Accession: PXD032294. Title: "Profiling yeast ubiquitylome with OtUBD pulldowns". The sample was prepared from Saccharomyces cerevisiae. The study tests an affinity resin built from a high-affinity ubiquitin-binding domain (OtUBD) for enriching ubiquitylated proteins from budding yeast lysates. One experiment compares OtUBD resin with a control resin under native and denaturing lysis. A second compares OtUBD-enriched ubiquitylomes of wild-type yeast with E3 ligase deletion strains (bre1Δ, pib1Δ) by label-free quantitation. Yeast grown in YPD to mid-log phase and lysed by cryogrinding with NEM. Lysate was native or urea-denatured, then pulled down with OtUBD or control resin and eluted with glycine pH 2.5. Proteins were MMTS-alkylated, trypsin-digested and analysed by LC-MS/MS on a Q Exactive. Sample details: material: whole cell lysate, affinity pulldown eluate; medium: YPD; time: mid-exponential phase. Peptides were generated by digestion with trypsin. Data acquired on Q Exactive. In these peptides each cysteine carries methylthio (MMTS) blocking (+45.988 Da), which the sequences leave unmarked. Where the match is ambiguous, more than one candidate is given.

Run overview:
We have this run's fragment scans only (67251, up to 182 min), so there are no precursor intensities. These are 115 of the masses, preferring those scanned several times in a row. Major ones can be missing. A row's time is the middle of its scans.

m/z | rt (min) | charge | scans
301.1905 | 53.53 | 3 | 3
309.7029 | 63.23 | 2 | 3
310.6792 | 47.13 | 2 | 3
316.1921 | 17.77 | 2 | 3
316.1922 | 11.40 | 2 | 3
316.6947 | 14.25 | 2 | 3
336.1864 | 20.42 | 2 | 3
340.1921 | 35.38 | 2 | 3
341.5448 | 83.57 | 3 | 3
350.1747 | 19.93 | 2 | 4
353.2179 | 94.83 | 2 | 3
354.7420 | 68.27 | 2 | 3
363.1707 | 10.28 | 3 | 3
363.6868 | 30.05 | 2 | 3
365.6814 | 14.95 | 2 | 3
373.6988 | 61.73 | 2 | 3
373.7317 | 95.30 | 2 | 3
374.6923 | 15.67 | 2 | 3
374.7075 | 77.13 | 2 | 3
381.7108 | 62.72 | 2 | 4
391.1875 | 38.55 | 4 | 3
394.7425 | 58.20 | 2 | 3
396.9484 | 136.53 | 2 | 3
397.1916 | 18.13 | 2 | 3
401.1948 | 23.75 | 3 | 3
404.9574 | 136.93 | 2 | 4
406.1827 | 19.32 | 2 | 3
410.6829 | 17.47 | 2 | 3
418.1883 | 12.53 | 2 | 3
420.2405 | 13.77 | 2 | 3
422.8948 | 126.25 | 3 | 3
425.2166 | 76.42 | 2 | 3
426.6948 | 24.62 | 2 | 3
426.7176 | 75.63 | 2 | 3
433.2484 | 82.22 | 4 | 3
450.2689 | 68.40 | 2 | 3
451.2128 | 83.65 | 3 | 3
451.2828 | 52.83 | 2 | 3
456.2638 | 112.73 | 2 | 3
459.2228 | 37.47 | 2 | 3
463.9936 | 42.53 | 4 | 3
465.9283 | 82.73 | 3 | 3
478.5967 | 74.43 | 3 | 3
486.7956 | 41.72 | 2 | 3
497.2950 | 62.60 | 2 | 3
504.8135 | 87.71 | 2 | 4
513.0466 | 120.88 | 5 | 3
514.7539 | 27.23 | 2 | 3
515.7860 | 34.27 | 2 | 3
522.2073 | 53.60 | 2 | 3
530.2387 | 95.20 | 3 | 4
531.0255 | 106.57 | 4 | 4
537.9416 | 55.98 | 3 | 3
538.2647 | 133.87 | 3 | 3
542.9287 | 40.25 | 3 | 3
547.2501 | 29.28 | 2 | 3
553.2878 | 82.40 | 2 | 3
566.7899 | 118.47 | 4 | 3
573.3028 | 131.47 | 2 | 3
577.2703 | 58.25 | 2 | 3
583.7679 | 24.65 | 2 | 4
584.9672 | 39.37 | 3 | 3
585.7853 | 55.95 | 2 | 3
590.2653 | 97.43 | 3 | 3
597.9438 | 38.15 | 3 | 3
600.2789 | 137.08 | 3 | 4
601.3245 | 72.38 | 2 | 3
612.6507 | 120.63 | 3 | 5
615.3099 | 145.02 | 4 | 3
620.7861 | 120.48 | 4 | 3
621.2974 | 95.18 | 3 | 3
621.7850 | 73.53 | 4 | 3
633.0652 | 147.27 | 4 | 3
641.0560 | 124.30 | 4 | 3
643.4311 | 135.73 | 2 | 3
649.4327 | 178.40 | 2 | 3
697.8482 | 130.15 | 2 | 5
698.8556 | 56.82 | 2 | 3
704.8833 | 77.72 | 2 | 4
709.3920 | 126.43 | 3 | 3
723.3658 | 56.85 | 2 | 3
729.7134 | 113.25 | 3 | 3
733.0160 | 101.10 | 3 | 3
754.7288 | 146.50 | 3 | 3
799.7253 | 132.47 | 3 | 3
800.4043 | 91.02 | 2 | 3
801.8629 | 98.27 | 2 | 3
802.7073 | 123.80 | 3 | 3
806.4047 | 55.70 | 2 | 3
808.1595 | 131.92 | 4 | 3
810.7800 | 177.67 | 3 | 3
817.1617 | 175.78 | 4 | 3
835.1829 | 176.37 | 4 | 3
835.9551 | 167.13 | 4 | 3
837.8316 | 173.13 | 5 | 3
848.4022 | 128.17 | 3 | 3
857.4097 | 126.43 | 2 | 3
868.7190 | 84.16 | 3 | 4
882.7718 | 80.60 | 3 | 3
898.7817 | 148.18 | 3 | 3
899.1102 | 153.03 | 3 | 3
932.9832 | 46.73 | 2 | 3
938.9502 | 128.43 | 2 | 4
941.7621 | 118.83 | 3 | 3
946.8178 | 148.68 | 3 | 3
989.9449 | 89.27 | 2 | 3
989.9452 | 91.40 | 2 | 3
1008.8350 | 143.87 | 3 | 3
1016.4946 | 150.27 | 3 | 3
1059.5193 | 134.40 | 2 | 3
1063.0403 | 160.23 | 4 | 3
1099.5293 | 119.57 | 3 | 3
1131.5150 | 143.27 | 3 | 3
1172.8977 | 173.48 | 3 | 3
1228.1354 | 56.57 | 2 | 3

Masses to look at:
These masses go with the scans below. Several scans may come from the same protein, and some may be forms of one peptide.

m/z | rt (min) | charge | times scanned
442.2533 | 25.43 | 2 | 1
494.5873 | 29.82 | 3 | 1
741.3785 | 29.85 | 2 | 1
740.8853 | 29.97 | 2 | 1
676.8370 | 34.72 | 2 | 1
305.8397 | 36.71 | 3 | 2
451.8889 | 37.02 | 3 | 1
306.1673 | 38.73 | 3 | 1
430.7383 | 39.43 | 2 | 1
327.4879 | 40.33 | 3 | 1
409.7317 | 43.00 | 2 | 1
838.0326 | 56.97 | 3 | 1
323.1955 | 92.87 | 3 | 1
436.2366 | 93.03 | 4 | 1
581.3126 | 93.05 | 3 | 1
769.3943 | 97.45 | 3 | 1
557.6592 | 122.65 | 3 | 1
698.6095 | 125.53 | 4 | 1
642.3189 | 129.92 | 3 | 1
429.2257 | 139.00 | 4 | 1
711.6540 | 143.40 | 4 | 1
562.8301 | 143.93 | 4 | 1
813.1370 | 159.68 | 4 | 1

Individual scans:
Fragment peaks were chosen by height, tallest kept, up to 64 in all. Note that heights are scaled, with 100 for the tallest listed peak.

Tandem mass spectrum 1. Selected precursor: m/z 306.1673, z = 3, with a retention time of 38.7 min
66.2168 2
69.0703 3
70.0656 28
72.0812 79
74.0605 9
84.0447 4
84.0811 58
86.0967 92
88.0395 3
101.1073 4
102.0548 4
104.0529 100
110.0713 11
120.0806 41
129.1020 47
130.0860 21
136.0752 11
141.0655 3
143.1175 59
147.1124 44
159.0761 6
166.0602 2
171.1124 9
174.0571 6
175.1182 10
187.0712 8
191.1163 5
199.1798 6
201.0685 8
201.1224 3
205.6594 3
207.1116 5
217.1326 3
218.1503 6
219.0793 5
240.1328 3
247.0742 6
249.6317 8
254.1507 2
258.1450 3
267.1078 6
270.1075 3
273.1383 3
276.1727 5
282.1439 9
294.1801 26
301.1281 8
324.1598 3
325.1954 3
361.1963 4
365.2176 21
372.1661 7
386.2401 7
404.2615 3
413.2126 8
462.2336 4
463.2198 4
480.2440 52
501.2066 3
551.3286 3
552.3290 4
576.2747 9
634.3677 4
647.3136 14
ID: GLVAYHQ(+0.98)K
Assignment confidence: 0.95
Fragment ions:
  86.10 imm L/I
  72.08 imm V
  143.12 a2
  84.08 imm K-NH3
  129.10 y1-H2O
  147.11 y1
  130.09 y1-NH3
  647.31 y5
  110.07 imm H
  136.08 imm Y
  74.06 y1^2+
  576.27 y4
  171.11 b2
  413.21 y3
  372.17 internal-AYH
  207.11 y3^2+
  101.11 imm K
  258.15 y2-H2O
  324.16 y5^2+
  501.21 internal-AYHQ(+0.98)

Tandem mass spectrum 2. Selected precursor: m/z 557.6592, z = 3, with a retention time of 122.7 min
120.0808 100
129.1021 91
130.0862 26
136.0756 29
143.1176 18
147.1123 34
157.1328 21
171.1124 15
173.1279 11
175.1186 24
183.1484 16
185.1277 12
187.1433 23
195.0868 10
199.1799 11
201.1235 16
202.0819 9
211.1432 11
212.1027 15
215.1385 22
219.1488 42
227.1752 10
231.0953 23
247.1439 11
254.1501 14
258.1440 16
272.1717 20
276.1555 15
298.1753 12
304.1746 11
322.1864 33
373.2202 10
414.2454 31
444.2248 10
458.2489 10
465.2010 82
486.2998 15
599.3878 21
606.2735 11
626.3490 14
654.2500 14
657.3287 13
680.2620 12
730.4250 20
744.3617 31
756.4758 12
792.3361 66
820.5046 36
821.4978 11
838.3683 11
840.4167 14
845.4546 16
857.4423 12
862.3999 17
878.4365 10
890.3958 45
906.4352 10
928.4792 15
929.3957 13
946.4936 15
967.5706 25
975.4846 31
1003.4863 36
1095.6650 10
ID: VFTEVKFPNLHVLK
Assignment confidence: 0.90
Fragment ions:
  120.08 imm F
  129.10 y1-H2O
  219.15 a2
  820.50 y7
  147.11 y1
  130.09 y1-NH3
  967.57 y8
  247.14 b2
  1095.67 y9
  373.22 internal-KFP

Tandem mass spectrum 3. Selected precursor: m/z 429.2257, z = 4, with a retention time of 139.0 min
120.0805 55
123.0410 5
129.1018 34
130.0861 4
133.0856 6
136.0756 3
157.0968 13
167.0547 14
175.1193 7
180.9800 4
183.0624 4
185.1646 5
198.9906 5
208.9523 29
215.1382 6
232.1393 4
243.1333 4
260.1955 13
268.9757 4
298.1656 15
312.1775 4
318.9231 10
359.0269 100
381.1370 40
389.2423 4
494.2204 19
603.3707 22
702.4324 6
ID: KAASKPFLETFICGR
Assignment confidence: 0.90
Fragment ions:
  120.08 imm F
  381.14 y3
  494.22 y4
  175.12 y1
  232.14 y2

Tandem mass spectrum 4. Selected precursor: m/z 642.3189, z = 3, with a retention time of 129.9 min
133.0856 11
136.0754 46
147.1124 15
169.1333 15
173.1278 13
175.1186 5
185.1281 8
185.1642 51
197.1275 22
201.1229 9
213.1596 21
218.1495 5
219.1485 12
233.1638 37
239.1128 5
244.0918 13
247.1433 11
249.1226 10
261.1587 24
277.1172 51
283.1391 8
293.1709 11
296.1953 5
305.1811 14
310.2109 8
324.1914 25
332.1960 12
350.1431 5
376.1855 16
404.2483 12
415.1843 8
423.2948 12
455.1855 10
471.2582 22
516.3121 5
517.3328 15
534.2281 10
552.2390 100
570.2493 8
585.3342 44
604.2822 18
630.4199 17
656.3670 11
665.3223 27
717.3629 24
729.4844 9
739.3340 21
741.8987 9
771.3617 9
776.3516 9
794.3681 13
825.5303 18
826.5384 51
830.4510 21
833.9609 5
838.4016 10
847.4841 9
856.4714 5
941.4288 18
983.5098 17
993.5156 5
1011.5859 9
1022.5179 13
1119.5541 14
ID: not identified

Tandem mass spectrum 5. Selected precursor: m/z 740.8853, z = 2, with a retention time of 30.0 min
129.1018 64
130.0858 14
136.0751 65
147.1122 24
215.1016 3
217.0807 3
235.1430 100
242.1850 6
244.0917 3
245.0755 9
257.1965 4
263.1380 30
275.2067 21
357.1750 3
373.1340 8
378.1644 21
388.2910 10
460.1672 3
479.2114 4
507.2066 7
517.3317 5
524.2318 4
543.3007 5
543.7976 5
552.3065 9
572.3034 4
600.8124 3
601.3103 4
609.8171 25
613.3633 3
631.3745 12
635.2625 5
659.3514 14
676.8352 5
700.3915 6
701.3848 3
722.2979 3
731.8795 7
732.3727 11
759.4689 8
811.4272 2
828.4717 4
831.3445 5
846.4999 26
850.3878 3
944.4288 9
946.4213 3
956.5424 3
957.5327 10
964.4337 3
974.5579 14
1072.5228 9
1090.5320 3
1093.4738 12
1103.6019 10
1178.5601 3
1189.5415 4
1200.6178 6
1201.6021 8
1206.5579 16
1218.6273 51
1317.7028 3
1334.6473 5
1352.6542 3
ID: YVDEQSKNELKK
Assignment confidence: 0.99
Fragment ions:
  235.14 a2
  136.08 imm Y
  129.10 y1-H2O
  1218.63 y10
  263.14 b2
  846.50 y7
  609.82 y10^2+
  147.11 y1
  378.16 b3
  275.21 y2
  1206.56 b10
  130.09 y1-NH3
  974.56 y8
  659.35 y11^2+
  631.37 y5
  1093.47 b9
  732.37 p-NH3^2+
  957.53 y8-NH3
  1103.60 y9
  388.29 y3
  552.31 y9^2+
  245.08 internal-DE
  759.47 y6
  373.13 internal-DEQ
  1201.60 y10-NH3
  507.21 b4
  731.88 p-H2O^2+
  242.19 internal-LK
  1200.62 y10-H2O
  1334.65 b11
  543.80 y9-H2O^2+ M+1
  517.33 y4
  543.30 y9-H2O^2+
  635.26 b5
  257.20 y2-H2O
  1189.54 b10-NH3
  601.31 y10-NH3^2+
  479.21 a4
  613.36 y5-H2O
  1317.70 y11
  217.08 internal-DE-CO
  1178.56 a10
  357.18 internal-NEL
  244.09 internal-NE
  600.81 y10-H2O^2+
  964.43 b8
  215.10 internal-VD
  956.54 y8-H2O
  722.30 b6
  850.39 b7
  946.42 b8-H2O
  460.17 internal-DEQS

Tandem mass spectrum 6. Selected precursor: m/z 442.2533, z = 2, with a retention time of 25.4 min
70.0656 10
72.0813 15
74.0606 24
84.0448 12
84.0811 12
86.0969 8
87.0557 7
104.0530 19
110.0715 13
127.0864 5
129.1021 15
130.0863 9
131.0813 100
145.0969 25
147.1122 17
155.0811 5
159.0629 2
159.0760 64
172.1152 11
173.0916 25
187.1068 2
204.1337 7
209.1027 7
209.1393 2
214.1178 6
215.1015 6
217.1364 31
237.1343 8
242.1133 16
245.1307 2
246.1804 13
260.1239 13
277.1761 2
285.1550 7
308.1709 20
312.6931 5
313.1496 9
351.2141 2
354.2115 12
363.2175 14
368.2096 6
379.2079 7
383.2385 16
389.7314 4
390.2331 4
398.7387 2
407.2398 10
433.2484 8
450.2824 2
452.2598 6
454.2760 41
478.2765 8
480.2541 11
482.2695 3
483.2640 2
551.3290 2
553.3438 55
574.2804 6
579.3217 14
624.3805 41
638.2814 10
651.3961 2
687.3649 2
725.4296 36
ID: SATAVAHVK
Assignment confidence: 0.99
Fragment ions:
  131.08 a2
  159.08 b2
  553.34 y5
  454.28 y4
  624.38 y6
  725.43 y7
  145.10 internal-AT-CO
  173.09 internal-AT
  74.06 imm T
  308.17 internal-VAH
  147.11 y1
  383.24 y3
  242.11 b3-H2O
  72.08 imm V
  129.10 y1-H2O
  363.22 y7^2+
  260.12 b3
  110.07 imm H
  246.18 y2
  354.21 y7-H2O^2+
  84.08 imm K-NH3
  407.24 internal-VAHV
  130.09 y1-NH3
  313.15 b4-H2O
  237.13 internal-HV
  433.25 p-H2O^2+
  209.10 internal-AH
  379.21 internal-AVAH
  155.08 internal-AT-H2O
  312.69 y6^2+
  389.73 y8-H2O^2+
  277.18 y5^2+
  209.14 internal-HV-CO
  398.74 y8^2+

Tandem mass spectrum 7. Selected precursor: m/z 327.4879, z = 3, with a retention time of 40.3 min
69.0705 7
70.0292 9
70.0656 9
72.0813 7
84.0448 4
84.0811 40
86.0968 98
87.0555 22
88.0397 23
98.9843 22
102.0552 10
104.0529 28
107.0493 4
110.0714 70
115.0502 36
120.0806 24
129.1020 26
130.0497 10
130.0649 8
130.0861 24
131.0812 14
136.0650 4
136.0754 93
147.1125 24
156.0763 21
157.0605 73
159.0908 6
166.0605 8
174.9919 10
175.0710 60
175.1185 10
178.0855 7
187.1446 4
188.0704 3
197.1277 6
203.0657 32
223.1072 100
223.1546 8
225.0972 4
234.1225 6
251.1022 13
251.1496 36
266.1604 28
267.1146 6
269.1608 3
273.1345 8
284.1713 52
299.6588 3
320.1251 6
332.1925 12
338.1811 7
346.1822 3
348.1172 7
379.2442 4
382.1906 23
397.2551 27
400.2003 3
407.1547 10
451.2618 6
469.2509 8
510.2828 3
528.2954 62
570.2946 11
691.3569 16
ID: SDSYMLHK
Assignment confidence: 0.99
Fragment ions:
  223.11 internal-SY-CO
  86.10 imm L/I
  136.08 imm Y
  110.07 imm H
  528.30 y4
  175.07 a2
  284.17 y2
  84.08 imm K-NH3
  251.15 internal-LH
  203.07 b2
  266.16 y2-H2O
  104.05 imm M
  397.26 y3
  129.10 y1-H2O
  147.11 y1
  130.09 y1-NH3
  88.04 imm D
  382.19 internal-MLH
  691.36 y5
  251.10 internal-SY
  223.15 internal-LH-CO
  379.24 y3-H2O
  346.18 y5^2+
  510.28 y4-H2O

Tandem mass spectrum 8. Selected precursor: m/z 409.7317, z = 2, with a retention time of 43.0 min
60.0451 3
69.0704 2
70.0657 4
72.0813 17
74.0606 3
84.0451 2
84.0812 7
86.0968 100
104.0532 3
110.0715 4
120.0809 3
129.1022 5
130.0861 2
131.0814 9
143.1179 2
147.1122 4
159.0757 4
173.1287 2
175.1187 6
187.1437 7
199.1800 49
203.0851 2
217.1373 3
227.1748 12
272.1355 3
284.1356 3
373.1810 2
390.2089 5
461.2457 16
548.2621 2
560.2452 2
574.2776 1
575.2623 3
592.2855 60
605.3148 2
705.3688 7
ID: IIMATNR
Assignment confidence: 0.99
Fragment ions:
  86.10 imm L/I
  592.29 y5
  199.18 a2
  461.25 y4
  227.17 b2
  705.37 y6
  175.12 y1
  390.21 y3
  272.14 y2-NH3
  104.05 imm M
  575.26 y5-NH3
  74.06 imm T
  373.18 y3-NH3
  203.09 internal-MA
  574.28 y5-H2O

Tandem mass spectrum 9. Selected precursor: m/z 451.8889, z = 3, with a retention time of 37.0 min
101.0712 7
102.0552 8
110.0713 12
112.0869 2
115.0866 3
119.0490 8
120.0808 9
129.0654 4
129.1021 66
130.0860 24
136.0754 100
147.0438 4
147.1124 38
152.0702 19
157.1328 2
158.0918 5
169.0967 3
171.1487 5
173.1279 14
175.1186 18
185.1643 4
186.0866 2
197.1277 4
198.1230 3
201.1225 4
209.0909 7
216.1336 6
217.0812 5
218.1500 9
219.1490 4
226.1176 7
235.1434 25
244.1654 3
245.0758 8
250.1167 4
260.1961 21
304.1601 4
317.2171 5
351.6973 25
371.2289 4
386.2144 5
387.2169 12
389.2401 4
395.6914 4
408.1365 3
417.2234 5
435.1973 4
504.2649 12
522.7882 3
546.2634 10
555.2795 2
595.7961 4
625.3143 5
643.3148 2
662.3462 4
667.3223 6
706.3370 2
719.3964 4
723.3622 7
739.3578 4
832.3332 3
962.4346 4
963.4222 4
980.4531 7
Relative to scan 5, this peptide measures about 127.11 Da lighter. Shared peaks include scan 5's y1. Shifted by that mass, divided by the ion's charge: scan 5's y5 to 504.26 (y4 here), y7 to 719.40 (y6 here), y10^2+ to 546.26 (y9^2+ here), y11^2+ to 595.80 (y10^2+ here).
ID: YVDEQSKN(+0.98)ELK
Assignment confidence: 0.99
Fragment ions:
  136.08 imm Y
  129.10 y1-H2O
  147.11 y1
  235.14 a2
  130.09 y1-NH3
  260.20 y2
  504.26 y4
  546.26 y9^2+
  102.06 imm E
  101.07 imm Q
  719.40 y6
  389.24 y3
  595.80 y10^2+
  371.23 y3-H2O

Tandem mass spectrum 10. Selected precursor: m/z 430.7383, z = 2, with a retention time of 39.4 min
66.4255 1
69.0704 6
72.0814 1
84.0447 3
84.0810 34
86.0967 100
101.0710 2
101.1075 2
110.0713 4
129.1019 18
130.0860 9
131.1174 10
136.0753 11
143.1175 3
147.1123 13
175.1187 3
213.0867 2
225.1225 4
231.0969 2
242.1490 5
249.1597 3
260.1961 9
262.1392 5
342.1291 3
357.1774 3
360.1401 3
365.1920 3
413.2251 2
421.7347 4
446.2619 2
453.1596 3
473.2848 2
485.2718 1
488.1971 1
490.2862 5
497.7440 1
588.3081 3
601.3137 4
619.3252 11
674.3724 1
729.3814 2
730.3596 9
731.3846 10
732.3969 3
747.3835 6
ID: IQETELK
Assignment confidence: 0.99
Fragment ions:
  86.10 imm L/I
  84.08 imm K-NH3
  129.10 y1-H2O
  147.11 y1
  619.33 y5
  260.20 y2
  130.09 y1-NH3
  730.36 y6-NH3
  747.38 y6
  242.15 b2
  490.29 y4
  421.73 p-H2O^2+
  601.31 y5-H2O
  225.12 b2-NH3
  360.14 internal-ETE
  365.19 y6-H2O^2+
  342.13 internal-ETE-H2O
  84.04 imm E-H2O
  213.09 internal-ET-H2O
  231.10 internal-ET
  101.11 imm K
  729.38 y6-H2O
  101.07 imm Q
  488.20 internal-QETE

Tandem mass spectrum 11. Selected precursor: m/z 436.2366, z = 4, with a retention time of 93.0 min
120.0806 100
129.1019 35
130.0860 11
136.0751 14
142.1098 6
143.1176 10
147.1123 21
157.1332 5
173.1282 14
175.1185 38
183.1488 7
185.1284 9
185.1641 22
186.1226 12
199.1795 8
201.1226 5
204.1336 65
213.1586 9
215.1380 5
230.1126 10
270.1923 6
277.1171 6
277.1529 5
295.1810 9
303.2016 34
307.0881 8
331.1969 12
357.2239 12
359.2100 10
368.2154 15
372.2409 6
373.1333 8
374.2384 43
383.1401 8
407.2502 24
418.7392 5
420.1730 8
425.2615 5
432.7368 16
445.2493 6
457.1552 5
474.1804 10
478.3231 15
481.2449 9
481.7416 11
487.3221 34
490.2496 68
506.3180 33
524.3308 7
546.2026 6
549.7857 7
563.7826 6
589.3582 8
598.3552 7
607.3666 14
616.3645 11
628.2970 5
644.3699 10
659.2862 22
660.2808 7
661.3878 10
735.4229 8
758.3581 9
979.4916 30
ID: RIHVTQEDFELAVGK
Assignment confidence: 0.99
Fragment ions:
  120.08 imm F
  490.25 b8^2+
  204.13 y2
  374.24 y4
  129.10 y1-H2O
  303.20 y3
  487.32 y5
  506.32 b4
  979.49 b8
  407.25 b3
  147.11 y1
  432.74 b7^2+
  478.32 a4
  368.22 b6^2+
  173.13 internal-VT-CO
  607.37 b5
  186.12 y2-H2O
  130.09 y1-NH3
  481.74 b8-NH3^2+
  616.36 y6
  230.11 internal-TQ
  474.18 internal-TQED
  359.21 b6-H2O^2+
  185.13 internal-LA
  481.24 b8-H2O^2+
  295.18 b5-H2O^2+
  735.42 b6
  589.36 b5-H2O
  373.13 internal-QED
  598.36 y6-H2O
  563.78 b9^2+
  277.12 internal-FE
  270.19 b2
  157.13 internal-LA-CO
  201.12 internal-VT

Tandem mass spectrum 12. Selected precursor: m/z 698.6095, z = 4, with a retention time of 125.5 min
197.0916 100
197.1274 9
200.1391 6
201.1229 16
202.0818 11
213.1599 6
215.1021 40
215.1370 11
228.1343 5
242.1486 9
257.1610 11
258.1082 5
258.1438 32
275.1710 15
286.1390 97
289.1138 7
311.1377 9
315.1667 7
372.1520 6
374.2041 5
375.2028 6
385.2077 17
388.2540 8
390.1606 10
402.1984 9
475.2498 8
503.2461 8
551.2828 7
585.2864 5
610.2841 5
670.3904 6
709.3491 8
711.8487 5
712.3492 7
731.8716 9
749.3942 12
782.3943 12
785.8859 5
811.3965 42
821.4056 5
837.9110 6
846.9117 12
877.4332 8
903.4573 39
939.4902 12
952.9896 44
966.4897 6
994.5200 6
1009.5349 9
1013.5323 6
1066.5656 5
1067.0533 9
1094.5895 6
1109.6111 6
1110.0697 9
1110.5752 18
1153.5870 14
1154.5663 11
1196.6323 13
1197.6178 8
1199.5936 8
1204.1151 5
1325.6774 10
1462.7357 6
ID: (+42.01)-TAAVTSSNIVLETHESGIKPYFEQK
Assignment confidence: 0.99
Fragment ions:
  197.09 b2-H2O
  286.14 b3
  952.99 y16^2+
  811.40 y6
  215.10 b2
  903.46 y15^2+
  258.14 a3
  1110.58 y19^2+ M+1
  385.21 b4
  201.12 internal-VT
  275.17 y2
  1153.59 y20^2+
  1196.63 y10
  939.49 y7
  846.91 y14^2+
  782.39 y13^2+
  257.16 y2-H2O
  202.08 internal-SN
  1325.68 y11
  390.16 internal-TSSN
  242.15 internal-AAV
  1110.07 y19^2+
  731.87 y12^2+
  1009.53 y17^2+
  402.20 internal-SSNI
  311.14 internal-YF
  551.28 y4
  315.17 internal-SNI
  289.11 internal-SSN
  1462.74 y12
  1109.61 y9
  200.14 internal-NI-CO
  213.16 internal-IV
  837.91 y14-H2O^2+
  1066.57 y18^2+
  228.13 internal-NI
  1204.12 y21^2+
  258.11 internal-EQ

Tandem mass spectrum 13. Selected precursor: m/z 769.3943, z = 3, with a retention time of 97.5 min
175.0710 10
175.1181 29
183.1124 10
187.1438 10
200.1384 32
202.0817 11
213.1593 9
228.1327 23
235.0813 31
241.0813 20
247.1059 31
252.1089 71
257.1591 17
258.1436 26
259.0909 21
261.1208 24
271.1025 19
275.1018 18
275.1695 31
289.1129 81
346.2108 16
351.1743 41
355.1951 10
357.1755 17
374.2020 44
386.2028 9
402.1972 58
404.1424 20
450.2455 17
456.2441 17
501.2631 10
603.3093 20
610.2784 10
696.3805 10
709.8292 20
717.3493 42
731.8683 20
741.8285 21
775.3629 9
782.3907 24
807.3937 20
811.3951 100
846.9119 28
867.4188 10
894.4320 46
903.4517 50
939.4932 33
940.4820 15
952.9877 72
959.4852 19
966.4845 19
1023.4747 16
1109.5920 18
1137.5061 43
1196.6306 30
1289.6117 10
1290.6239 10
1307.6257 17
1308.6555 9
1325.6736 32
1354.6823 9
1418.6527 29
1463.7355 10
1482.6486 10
Compared with scan 12, this peptide measures about 485.25 Da lighter. Shared peaks include that scan's y9, y10, y11, y12^2+, y13^2+, y14^2+, y15^2+ and y16^2+.
ID: SSNIVLETHESGIKPYFEQK
Assignment confidence: 0.99
Fragment ions:
  811.40 y6
  289.11 b3
  952.99 y16^2+
  402.20 b4
  903.45 y15^2+
  374.20 a4
  939.49 y7
  1325.67 y11
  200.14 internal-NI-CO
  275.17 y2
  1196.63 y10
  846.91 y14^2+
  258.14 y2-NH3
  261.12 a3
  782.39 y13^2+
  228.13 internal-NI
  731.87 y12^2+
  271.10 b3-H2O
  1109.59 y9
  257.16 y2-H2O
  202.08 internal-SN
  175.07 b2
  501.26 b5
  386.20 y3-H2O
  213.16 internal-IV
  1308.66 y11-NH3

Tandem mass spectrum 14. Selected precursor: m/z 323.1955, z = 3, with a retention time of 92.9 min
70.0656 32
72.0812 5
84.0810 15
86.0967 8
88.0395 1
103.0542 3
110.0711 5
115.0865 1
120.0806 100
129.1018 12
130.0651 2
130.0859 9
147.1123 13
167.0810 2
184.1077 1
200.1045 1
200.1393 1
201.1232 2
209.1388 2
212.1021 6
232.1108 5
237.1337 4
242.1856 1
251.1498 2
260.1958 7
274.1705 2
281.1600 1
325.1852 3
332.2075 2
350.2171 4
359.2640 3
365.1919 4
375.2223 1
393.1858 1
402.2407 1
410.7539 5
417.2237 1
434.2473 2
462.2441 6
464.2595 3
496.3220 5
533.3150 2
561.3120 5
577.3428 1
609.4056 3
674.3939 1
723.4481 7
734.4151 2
ID: FPNLHVLK
Assignment confidence: 0.99
Fragment ions:
  120.08 imm F
  70.07 imm P
  84.08 imm K-NH3
  147.11 y1
  129.10 y1-H2O
  130.09 y1-NH3
  86.10 imm L/I
  723.45 y6
  260.20 y2
  462.24 internal-PNLH
  212.10 internal-PN
  410.75 y7^2+
  72.08 imm V
  110.07 imm H
  561.31 internal-PNLHV
  496.32 y4
  237.13 internal-HV
  350.22 internal-LHV
  365.19 internal-NLH
  464.26 internal-NLHV
  609.41 y5
  359.26 y3
  325.19 internal-PNL
  274.17 y7^3+
  251.15 internal-LH
  209.14 internal-HV-CO
  674.39 internal-PNLHVL
  184.11 internal-PN-CO
  402.24 y7-NH3^2+
  242.19 y2-H2O

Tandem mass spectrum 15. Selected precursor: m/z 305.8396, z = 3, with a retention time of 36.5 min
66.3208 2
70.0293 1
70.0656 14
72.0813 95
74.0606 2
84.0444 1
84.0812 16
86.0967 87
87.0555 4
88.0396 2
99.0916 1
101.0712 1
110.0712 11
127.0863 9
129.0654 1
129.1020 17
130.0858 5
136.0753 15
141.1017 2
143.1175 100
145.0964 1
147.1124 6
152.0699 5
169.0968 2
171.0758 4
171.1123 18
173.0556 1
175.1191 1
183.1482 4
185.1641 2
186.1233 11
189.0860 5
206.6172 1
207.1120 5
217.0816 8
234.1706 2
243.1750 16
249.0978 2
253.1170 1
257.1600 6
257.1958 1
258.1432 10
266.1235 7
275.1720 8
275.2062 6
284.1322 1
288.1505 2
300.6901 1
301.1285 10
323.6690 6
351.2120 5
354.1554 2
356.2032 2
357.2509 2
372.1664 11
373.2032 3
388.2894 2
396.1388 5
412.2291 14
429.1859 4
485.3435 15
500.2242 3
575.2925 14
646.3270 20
Against scan 1, this peptide measures about 0.98 Da lighter. The peaks in common include scan 1's b2, y1 and y1^2+. Moved by the same mass, divided by the ion's charge: that scan's y3 to 412.23, y3^2+ to 206.62, y4 to 575.29, y5 to 646.33, y5^2+ to 323.67.
ID: GLVAYHQK
Assignment confidence: 0.99
Fragment ions:
  143.12 a2
  72.08 imm V
  86.10 imm L/I
  646.33 y5
  171.11 b2
  129.10 y1-H2O
  84.08 imm K-NH3
  136.08 imm Y
  575.29 y4
  412.23 y3
  110.07 imm H
  372.17 internal-AYH
  258.14 y2-NH3
  301.13 internal-YH
  275.17 y2
  266.12 internal-HQ
  323.67 y5^2+
  147.11 y1
  257.16 y2-H2O
  130.09 y1-NH3
  429.19 internal-YHQ
  500.22 internal-AYHQ
  373.20 y6^2+
  288.15 y4^2+
  74.06 y1^2+
  206.62 y3^2+
  84.04 imm Q-NH3
  101.07 imm Q

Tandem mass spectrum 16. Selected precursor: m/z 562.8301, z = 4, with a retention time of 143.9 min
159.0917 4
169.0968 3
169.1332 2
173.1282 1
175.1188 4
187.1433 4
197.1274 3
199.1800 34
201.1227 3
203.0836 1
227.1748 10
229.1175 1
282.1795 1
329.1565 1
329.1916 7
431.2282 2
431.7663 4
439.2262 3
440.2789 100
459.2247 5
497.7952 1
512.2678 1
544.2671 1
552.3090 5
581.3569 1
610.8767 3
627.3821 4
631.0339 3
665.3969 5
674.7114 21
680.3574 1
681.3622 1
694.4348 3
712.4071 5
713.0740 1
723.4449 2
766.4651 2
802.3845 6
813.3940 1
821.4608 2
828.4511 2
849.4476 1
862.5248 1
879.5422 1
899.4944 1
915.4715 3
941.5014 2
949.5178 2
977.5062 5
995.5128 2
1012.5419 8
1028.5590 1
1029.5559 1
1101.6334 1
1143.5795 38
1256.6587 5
ID: IIMATNRLDILDPALLRPGR
Assignment confidence: 0.90
Fragment ions:
  440.28 y8^2+
  199.18 a2
  674.71 y18^3+
  227.17 b2
  329.19 y3
  712.41 y19^3+
  431.77 y8-NH3^2+
  175.12 y1
  631.03 y17^3+
  610.88 y11^2+
  201.12 internal-LD-CO
  169.10 internal-PA
  694.43 y6-NH3
  1029.56 b9 M+1
  862.52 y8-NH3
  497.80 y9^2+
  1028.56 b9
  282.18 internal-PAL
  203.08 internal-MA
  879.54 y8
  581.36 y5-NH3
  229.12 internal-LD

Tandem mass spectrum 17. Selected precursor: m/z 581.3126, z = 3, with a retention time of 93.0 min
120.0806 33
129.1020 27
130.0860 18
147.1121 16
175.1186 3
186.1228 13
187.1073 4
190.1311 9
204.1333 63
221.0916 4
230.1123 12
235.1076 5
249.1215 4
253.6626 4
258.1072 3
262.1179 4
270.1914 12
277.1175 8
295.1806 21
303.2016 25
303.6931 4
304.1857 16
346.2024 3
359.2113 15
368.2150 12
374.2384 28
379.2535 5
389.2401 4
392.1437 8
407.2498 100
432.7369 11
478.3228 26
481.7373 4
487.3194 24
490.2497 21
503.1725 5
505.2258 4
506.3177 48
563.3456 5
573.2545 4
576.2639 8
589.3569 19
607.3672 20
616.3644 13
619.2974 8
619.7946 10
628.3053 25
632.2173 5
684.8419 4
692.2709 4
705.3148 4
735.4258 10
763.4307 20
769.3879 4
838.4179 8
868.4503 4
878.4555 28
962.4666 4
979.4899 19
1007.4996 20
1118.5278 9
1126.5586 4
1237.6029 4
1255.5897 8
Same neutral mass as scan 11, in a different charge state and at about the same time. The peaks in common include that scan's b8, b8^2+, y1, y2, y3, y4, y5 and y6.
ID: RIHVTQEDFELAVGK
Assignment confidence: 0.99
Fragment ions:
  407.25 b3
  204.13 y2
  506.32 b4
  120.08 imm F
  374.24 y4
  878.46 y8
  129.10 y1-H2O
  478.32 a4
  628.31 b10^2+
  303.20 y3
  487.32 y5
  295.18 b5-H2O^2+
  490.25 b8^2+
  763.43 y7
  1007.50 y9
  607.37 b5
  979.49 b8
  589.36 b5-H2O
  130.09 y1-NH3
  304.19 b5^2+
  147.11 y1
  359.21 b6-H2O^2+
  616.36 y6
  186.12 y2-H2O
  270.19 b2
  368.22 b6^2+
  230.11 internal-TQ
  432.74 b7^2+
  735.43 b6
  619.79 b10-NH3^2+
  1118.53 y10-NH3
  619.30 b10-H2O^2+
  277.12 internal-FE
  1255.59 b10
  392.14 internal-EDF
  379.25 a3
  684.84 b11^2+
  962.47 b8-NH3
  187.11 y2-NH3
  253.66 b4^2+
  389.24 b3-H2O
  1126.56 b9
  481.74 b8-NH3^2+
  505.23 internal-DFEL
  249.12 internal-FE-CO
  258.11 internal-QE

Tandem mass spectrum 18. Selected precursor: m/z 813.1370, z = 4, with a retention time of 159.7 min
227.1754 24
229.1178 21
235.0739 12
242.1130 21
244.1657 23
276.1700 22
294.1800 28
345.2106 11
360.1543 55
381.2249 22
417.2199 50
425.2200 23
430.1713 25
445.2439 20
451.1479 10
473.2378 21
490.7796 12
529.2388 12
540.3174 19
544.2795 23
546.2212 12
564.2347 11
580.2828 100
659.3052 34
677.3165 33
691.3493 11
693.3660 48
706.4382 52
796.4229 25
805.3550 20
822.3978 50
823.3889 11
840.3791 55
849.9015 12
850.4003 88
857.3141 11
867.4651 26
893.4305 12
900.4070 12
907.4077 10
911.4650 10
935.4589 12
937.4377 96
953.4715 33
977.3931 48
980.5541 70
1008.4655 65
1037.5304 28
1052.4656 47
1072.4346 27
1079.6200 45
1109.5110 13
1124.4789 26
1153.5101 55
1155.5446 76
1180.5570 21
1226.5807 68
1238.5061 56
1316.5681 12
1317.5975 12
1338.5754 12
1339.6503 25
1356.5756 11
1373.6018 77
ID: YEHVEFGDFNVLTPDFIAFASPQEDHPK
Assignment confidence: 0.99
Fragment ions:
  937.44 y8
  850.40 y7
  1155.54 y10
  1226.58 y11
  1008.47 y9
  1238.51 b10
  360.15 internal-PDF
  977.39 b8
  1124.48 b9
  430.17 b3
  1339.65 y12
  244.17 y2
  544.28 internal-PDFIA
  381.22 y3
  473.24 internal-PDFI
  805.36 b6
  529.24 b4
  849.90 y15^2+

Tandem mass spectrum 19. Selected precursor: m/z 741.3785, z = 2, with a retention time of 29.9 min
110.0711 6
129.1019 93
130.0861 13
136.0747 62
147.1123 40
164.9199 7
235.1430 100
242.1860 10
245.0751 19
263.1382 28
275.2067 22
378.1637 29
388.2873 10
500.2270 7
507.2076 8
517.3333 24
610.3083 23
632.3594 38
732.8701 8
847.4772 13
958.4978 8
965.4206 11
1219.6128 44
Against scan 5, the neutral mass is about 0.99 Da heavier. Recurring here: scan 5's b2, b3, b4, y1, y2, y3 and y4. Moved by the same mass, divided by the ion's charge: that scan's b8 to 965.42, y5 to 632.36, y10 to 1219.61, y10^2+ to 610.31.
ID: YVDEQSKN(+0.98)ELKK
Assignment confidence: 0.99
Fragment ions:
  235.14 a2
  129.10 y1-H2O
  136.07 imm Y
  1219.61 y10
  147.11 y1
  632.36 y5
  378.16 b3
  263.14 b2
  517.33 y4
  610.31 y10^2+
  275.21 y2
  245.08 internal-DE
  130.09 y1-NH3
  965.42 b8
  242.19 internal-LK
  388.29 y3
  507.21 b4

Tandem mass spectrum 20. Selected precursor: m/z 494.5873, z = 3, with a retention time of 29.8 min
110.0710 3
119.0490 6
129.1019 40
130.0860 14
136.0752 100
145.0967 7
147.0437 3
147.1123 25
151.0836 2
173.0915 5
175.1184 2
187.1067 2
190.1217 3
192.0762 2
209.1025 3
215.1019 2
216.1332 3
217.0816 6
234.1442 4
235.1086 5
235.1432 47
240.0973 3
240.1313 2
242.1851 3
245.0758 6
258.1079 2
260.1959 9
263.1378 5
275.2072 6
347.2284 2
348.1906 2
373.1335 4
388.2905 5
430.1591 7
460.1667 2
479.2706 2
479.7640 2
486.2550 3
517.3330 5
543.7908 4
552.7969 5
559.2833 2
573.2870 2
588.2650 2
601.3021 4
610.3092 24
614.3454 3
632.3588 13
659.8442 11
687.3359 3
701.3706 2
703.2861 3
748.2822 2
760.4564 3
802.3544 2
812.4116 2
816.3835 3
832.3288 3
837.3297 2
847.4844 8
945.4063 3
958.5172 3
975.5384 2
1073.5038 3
Same neutral mass as scan 19, at another charge and at about the same time. Shared peaks include that scan's b2, y1, y2, y3, y4, y5 and y10^2+.
ID: YVDEQSKN(+0.98)ELKK
Assignment confidence: 0.99
Fragment ions:
  136.08 imm Y
  235.14 a2
  129.10 y1-H2O
  147.11 y1
  610.31 y10^2+
  130.09 y1-NH3
  632.36 y5
  659.84 y11^2+
  847.48 y7
  245.08 internal-DE
  275.21 y2
  217.08 internal-DE-CO
  552.80 y9^2+
  263.14 b2
  517.33 y4
  388.29 y3
  373.13 internal-DEQ
  601.30 y10-H2O^2+
  543.79 y9-H2O^2+
  216.13 internal-SK
  242.19 internal-LK
  240.10 internal-EQ-H2O
  760.46 y6
  486.26 internal-KN(+0.98)EL
  958.52 y8-NH3
  614.35 y5-H2O
  479.76 y8-NH3^2+
  215.10 internal-VD
  975.54 y8
  479.27 y8-H2O^2+
  258.11 internal-EQ
  460.17 internal-DEQS
  187.11 internal-VD-CO

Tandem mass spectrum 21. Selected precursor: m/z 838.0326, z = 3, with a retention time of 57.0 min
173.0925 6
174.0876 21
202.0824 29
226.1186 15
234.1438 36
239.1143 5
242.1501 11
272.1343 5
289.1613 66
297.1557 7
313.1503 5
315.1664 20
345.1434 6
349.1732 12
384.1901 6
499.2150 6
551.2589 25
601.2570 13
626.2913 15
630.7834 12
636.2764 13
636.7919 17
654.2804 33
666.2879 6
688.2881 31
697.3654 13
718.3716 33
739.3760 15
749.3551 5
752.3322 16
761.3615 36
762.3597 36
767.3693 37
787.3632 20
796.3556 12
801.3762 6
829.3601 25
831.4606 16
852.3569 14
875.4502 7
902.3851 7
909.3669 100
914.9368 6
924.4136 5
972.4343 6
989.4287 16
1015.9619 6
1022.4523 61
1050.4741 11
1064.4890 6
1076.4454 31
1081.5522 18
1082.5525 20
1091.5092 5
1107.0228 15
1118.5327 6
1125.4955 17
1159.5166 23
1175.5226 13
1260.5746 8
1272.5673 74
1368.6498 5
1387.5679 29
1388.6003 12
ID: not identified

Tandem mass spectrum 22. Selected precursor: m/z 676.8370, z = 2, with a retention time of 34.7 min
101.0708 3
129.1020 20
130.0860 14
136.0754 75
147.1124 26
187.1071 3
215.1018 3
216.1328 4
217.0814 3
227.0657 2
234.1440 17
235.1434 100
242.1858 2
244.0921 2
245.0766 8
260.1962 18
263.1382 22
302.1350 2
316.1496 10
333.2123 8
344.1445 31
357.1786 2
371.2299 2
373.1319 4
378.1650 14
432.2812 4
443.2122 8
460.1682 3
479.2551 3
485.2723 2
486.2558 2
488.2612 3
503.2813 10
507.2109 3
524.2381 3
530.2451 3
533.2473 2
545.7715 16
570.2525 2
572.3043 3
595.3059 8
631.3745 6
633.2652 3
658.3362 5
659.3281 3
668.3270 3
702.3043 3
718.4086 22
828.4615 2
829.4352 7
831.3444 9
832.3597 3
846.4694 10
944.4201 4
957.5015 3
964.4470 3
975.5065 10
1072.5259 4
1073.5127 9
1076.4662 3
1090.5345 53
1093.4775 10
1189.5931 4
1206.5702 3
Against scan 9, this peptide measures about 0.99 Da lighter. Shared peaks include that scan's y1 and y2. Shifted by that mass, divided by the ion's charge: that scan's y4 to 503.28, y6 to 718.41, y9^2+ to 545.77, y10^2+ to 595.31.
ID: YVDEQSKNELK
Assignment confidence: 0.99
Fragment ions:
  235.14 a2
  136.08 imm Y
  1090.53 y9
  344.14 internal-VDE
  147.11 y1
  718.41 y6
  263.14 b2
  129.10 y1-H2O
  260.20 y2
  545.77 y9^2+
  378.17 b3
  130.09 y1-NH3
  503.28 y4
  975.51 y8
  846.47 y7
  1093.48 b9
  1073.51 y9-NH3
  245.08 internal-DE
  595.31 y10^2+
  829.44 y7-NH3
  631.37 y5
  1189.59 y10
  1072.53 y9-H2O
  216.13 internal-SK
  373.13 internal-DEQ
  215.10 internal-VD
  488.26 y8^2+
  479.26 y8-H2O^2+
  668.33 p-NH3^2+
  187.11 internal-VD-CO
  217.08 internal-DE-CO
  957.50 y8-H2O
  460.17 internal-DEQS
  101.07 imm Q
  1206.57 b10
  507.21 b4
  371.23 y3-H2O
  828.46 y7-H2O
  357.18 internal-NEL
  227.07 internal-DE-H2O
  485.27 y4-H2O
  242.19 y2-H2O
  486.26 y4-NH3
  244.09 internal-NE

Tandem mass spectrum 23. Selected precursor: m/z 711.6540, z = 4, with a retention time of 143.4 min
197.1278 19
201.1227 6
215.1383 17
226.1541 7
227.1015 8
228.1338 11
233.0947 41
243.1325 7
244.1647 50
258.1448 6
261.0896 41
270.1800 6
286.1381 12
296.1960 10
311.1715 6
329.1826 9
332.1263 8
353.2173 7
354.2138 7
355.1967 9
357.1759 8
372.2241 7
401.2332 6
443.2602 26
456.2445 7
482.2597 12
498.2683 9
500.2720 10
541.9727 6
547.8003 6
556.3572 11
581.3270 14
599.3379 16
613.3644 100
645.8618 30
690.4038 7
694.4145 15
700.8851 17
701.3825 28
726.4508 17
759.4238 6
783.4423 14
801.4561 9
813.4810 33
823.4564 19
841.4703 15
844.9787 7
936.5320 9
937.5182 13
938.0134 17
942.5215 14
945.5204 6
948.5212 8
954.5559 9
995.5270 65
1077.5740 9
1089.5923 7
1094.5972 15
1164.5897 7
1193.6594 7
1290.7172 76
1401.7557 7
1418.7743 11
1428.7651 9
ID: EIKEVIELPVKHPELFESLGIAQPK
Assignment confidence: 0.99
Fragment ions:
  613.36 y6
  244.16 y2
  813.48 y8
  443.26 y4
  197.13 internal-PV
  823.46 b7-H2O
  726.45 y7
  215.14 a2
  599.34 b5
  841.47 b7
  694.41 b6-H2O
  942.52 y9
  581.33 b5-H2O
  937.52 b8-NH3
  482.26 b4-H2O
  500.27 b4
  355.20 y3-NH3
  936.53 b8-H2O
  1428.77 y13
  954.56 b8
  227.10 internal-PE
  354.21 y3-H2O
  1089.59 y10
  372.22 y3
  226.15 y2-H2O
  243.13 b2
  353.22 b3-H2O
  201.12 internal-SL
  945.52 y17^2+
  258.14 internal-KE

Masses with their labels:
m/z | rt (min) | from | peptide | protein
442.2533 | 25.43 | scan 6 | SATAVAHVK | RPS16A
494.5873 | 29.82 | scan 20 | YVDEQSKN(+0.98)ELKK | RPS16A
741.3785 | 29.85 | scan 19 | YVDEQSKN(+0.98)ELKK | RPS16A
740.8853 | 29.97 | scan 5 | YVDEQSKNELKK | RPS16A
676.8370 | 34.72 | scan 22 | YVDEQSKNELK | RPS16A
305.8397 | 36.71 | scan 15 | GLVAYHQK | RPS16A
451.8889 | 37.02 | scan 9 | YVDEQSKN(+0.98)ELK | RPS16A
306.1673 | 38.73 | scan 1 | GLVAYHQ(+0.98)K | RPS16A
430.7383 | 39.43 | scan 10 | IQETELK | RPT6
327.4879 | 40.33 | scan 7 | SDSYMLHK | RPT6
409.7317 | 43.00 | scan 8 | IIMATNR | RPT6 (or a close relative)
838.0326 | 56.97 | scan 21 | no label | -
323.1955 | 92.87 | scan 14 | FPNLHVLK | RNA1
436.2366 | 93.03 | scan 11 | RIHVTQEDFELAVGK | RPT6
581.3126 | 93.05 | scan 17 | RIHVTQEDFELAVGK | RPT6
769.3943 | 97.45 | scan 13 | SSNIVLETHESGIKPYFEQK | RPT6
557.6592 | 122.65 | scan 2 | VFTEVKFPNLHVLK | RNA1
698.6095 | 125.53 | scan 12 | (+42.01)-TAAVTSSNIVLETHESGIKPYFEQK | RPT6
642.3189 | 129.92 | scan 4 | no label | -
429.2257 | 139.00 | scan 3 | KAASKPFLETFICGR | RNA1
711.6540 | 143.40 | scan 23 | EIKEVIELPVKHPELFESLGIAQPK | RPT6
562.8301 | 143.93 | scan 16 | IIMATNRLDILDPALLRPGR | RPT6
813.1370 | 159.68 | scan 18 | YEHVEFGDFNVLTPDFIAFASPQEDHPK | CDC14

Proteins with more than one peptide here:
- Scans 1, 5, 6, 9, 15, 19, 20 and 22: 4 peptides of Small ribosomal subunit protein uS9A (RPS16A, P0CX51). These scans cover residues 15-23 and 88-107 of its 143 residues.
- Scans 2, 3 and 14: 3 peptides of Ran GTPase-activating protein 1 (RNA1, P11745). These scans cover residues 168-182 and 283-296 of its 407 residues.
- Scans 7, 8, 10, 11, 12, 13, 16, 17 and 23: 8 peptides of 26S proteasome regulatory subunit 8 homolog (RPT6, Q01939). These scans cover residues 2-33, 117-124, 159-183, 290-309 and 374-388 of its 405 residues. 1 of the peptides could also come from a close relative.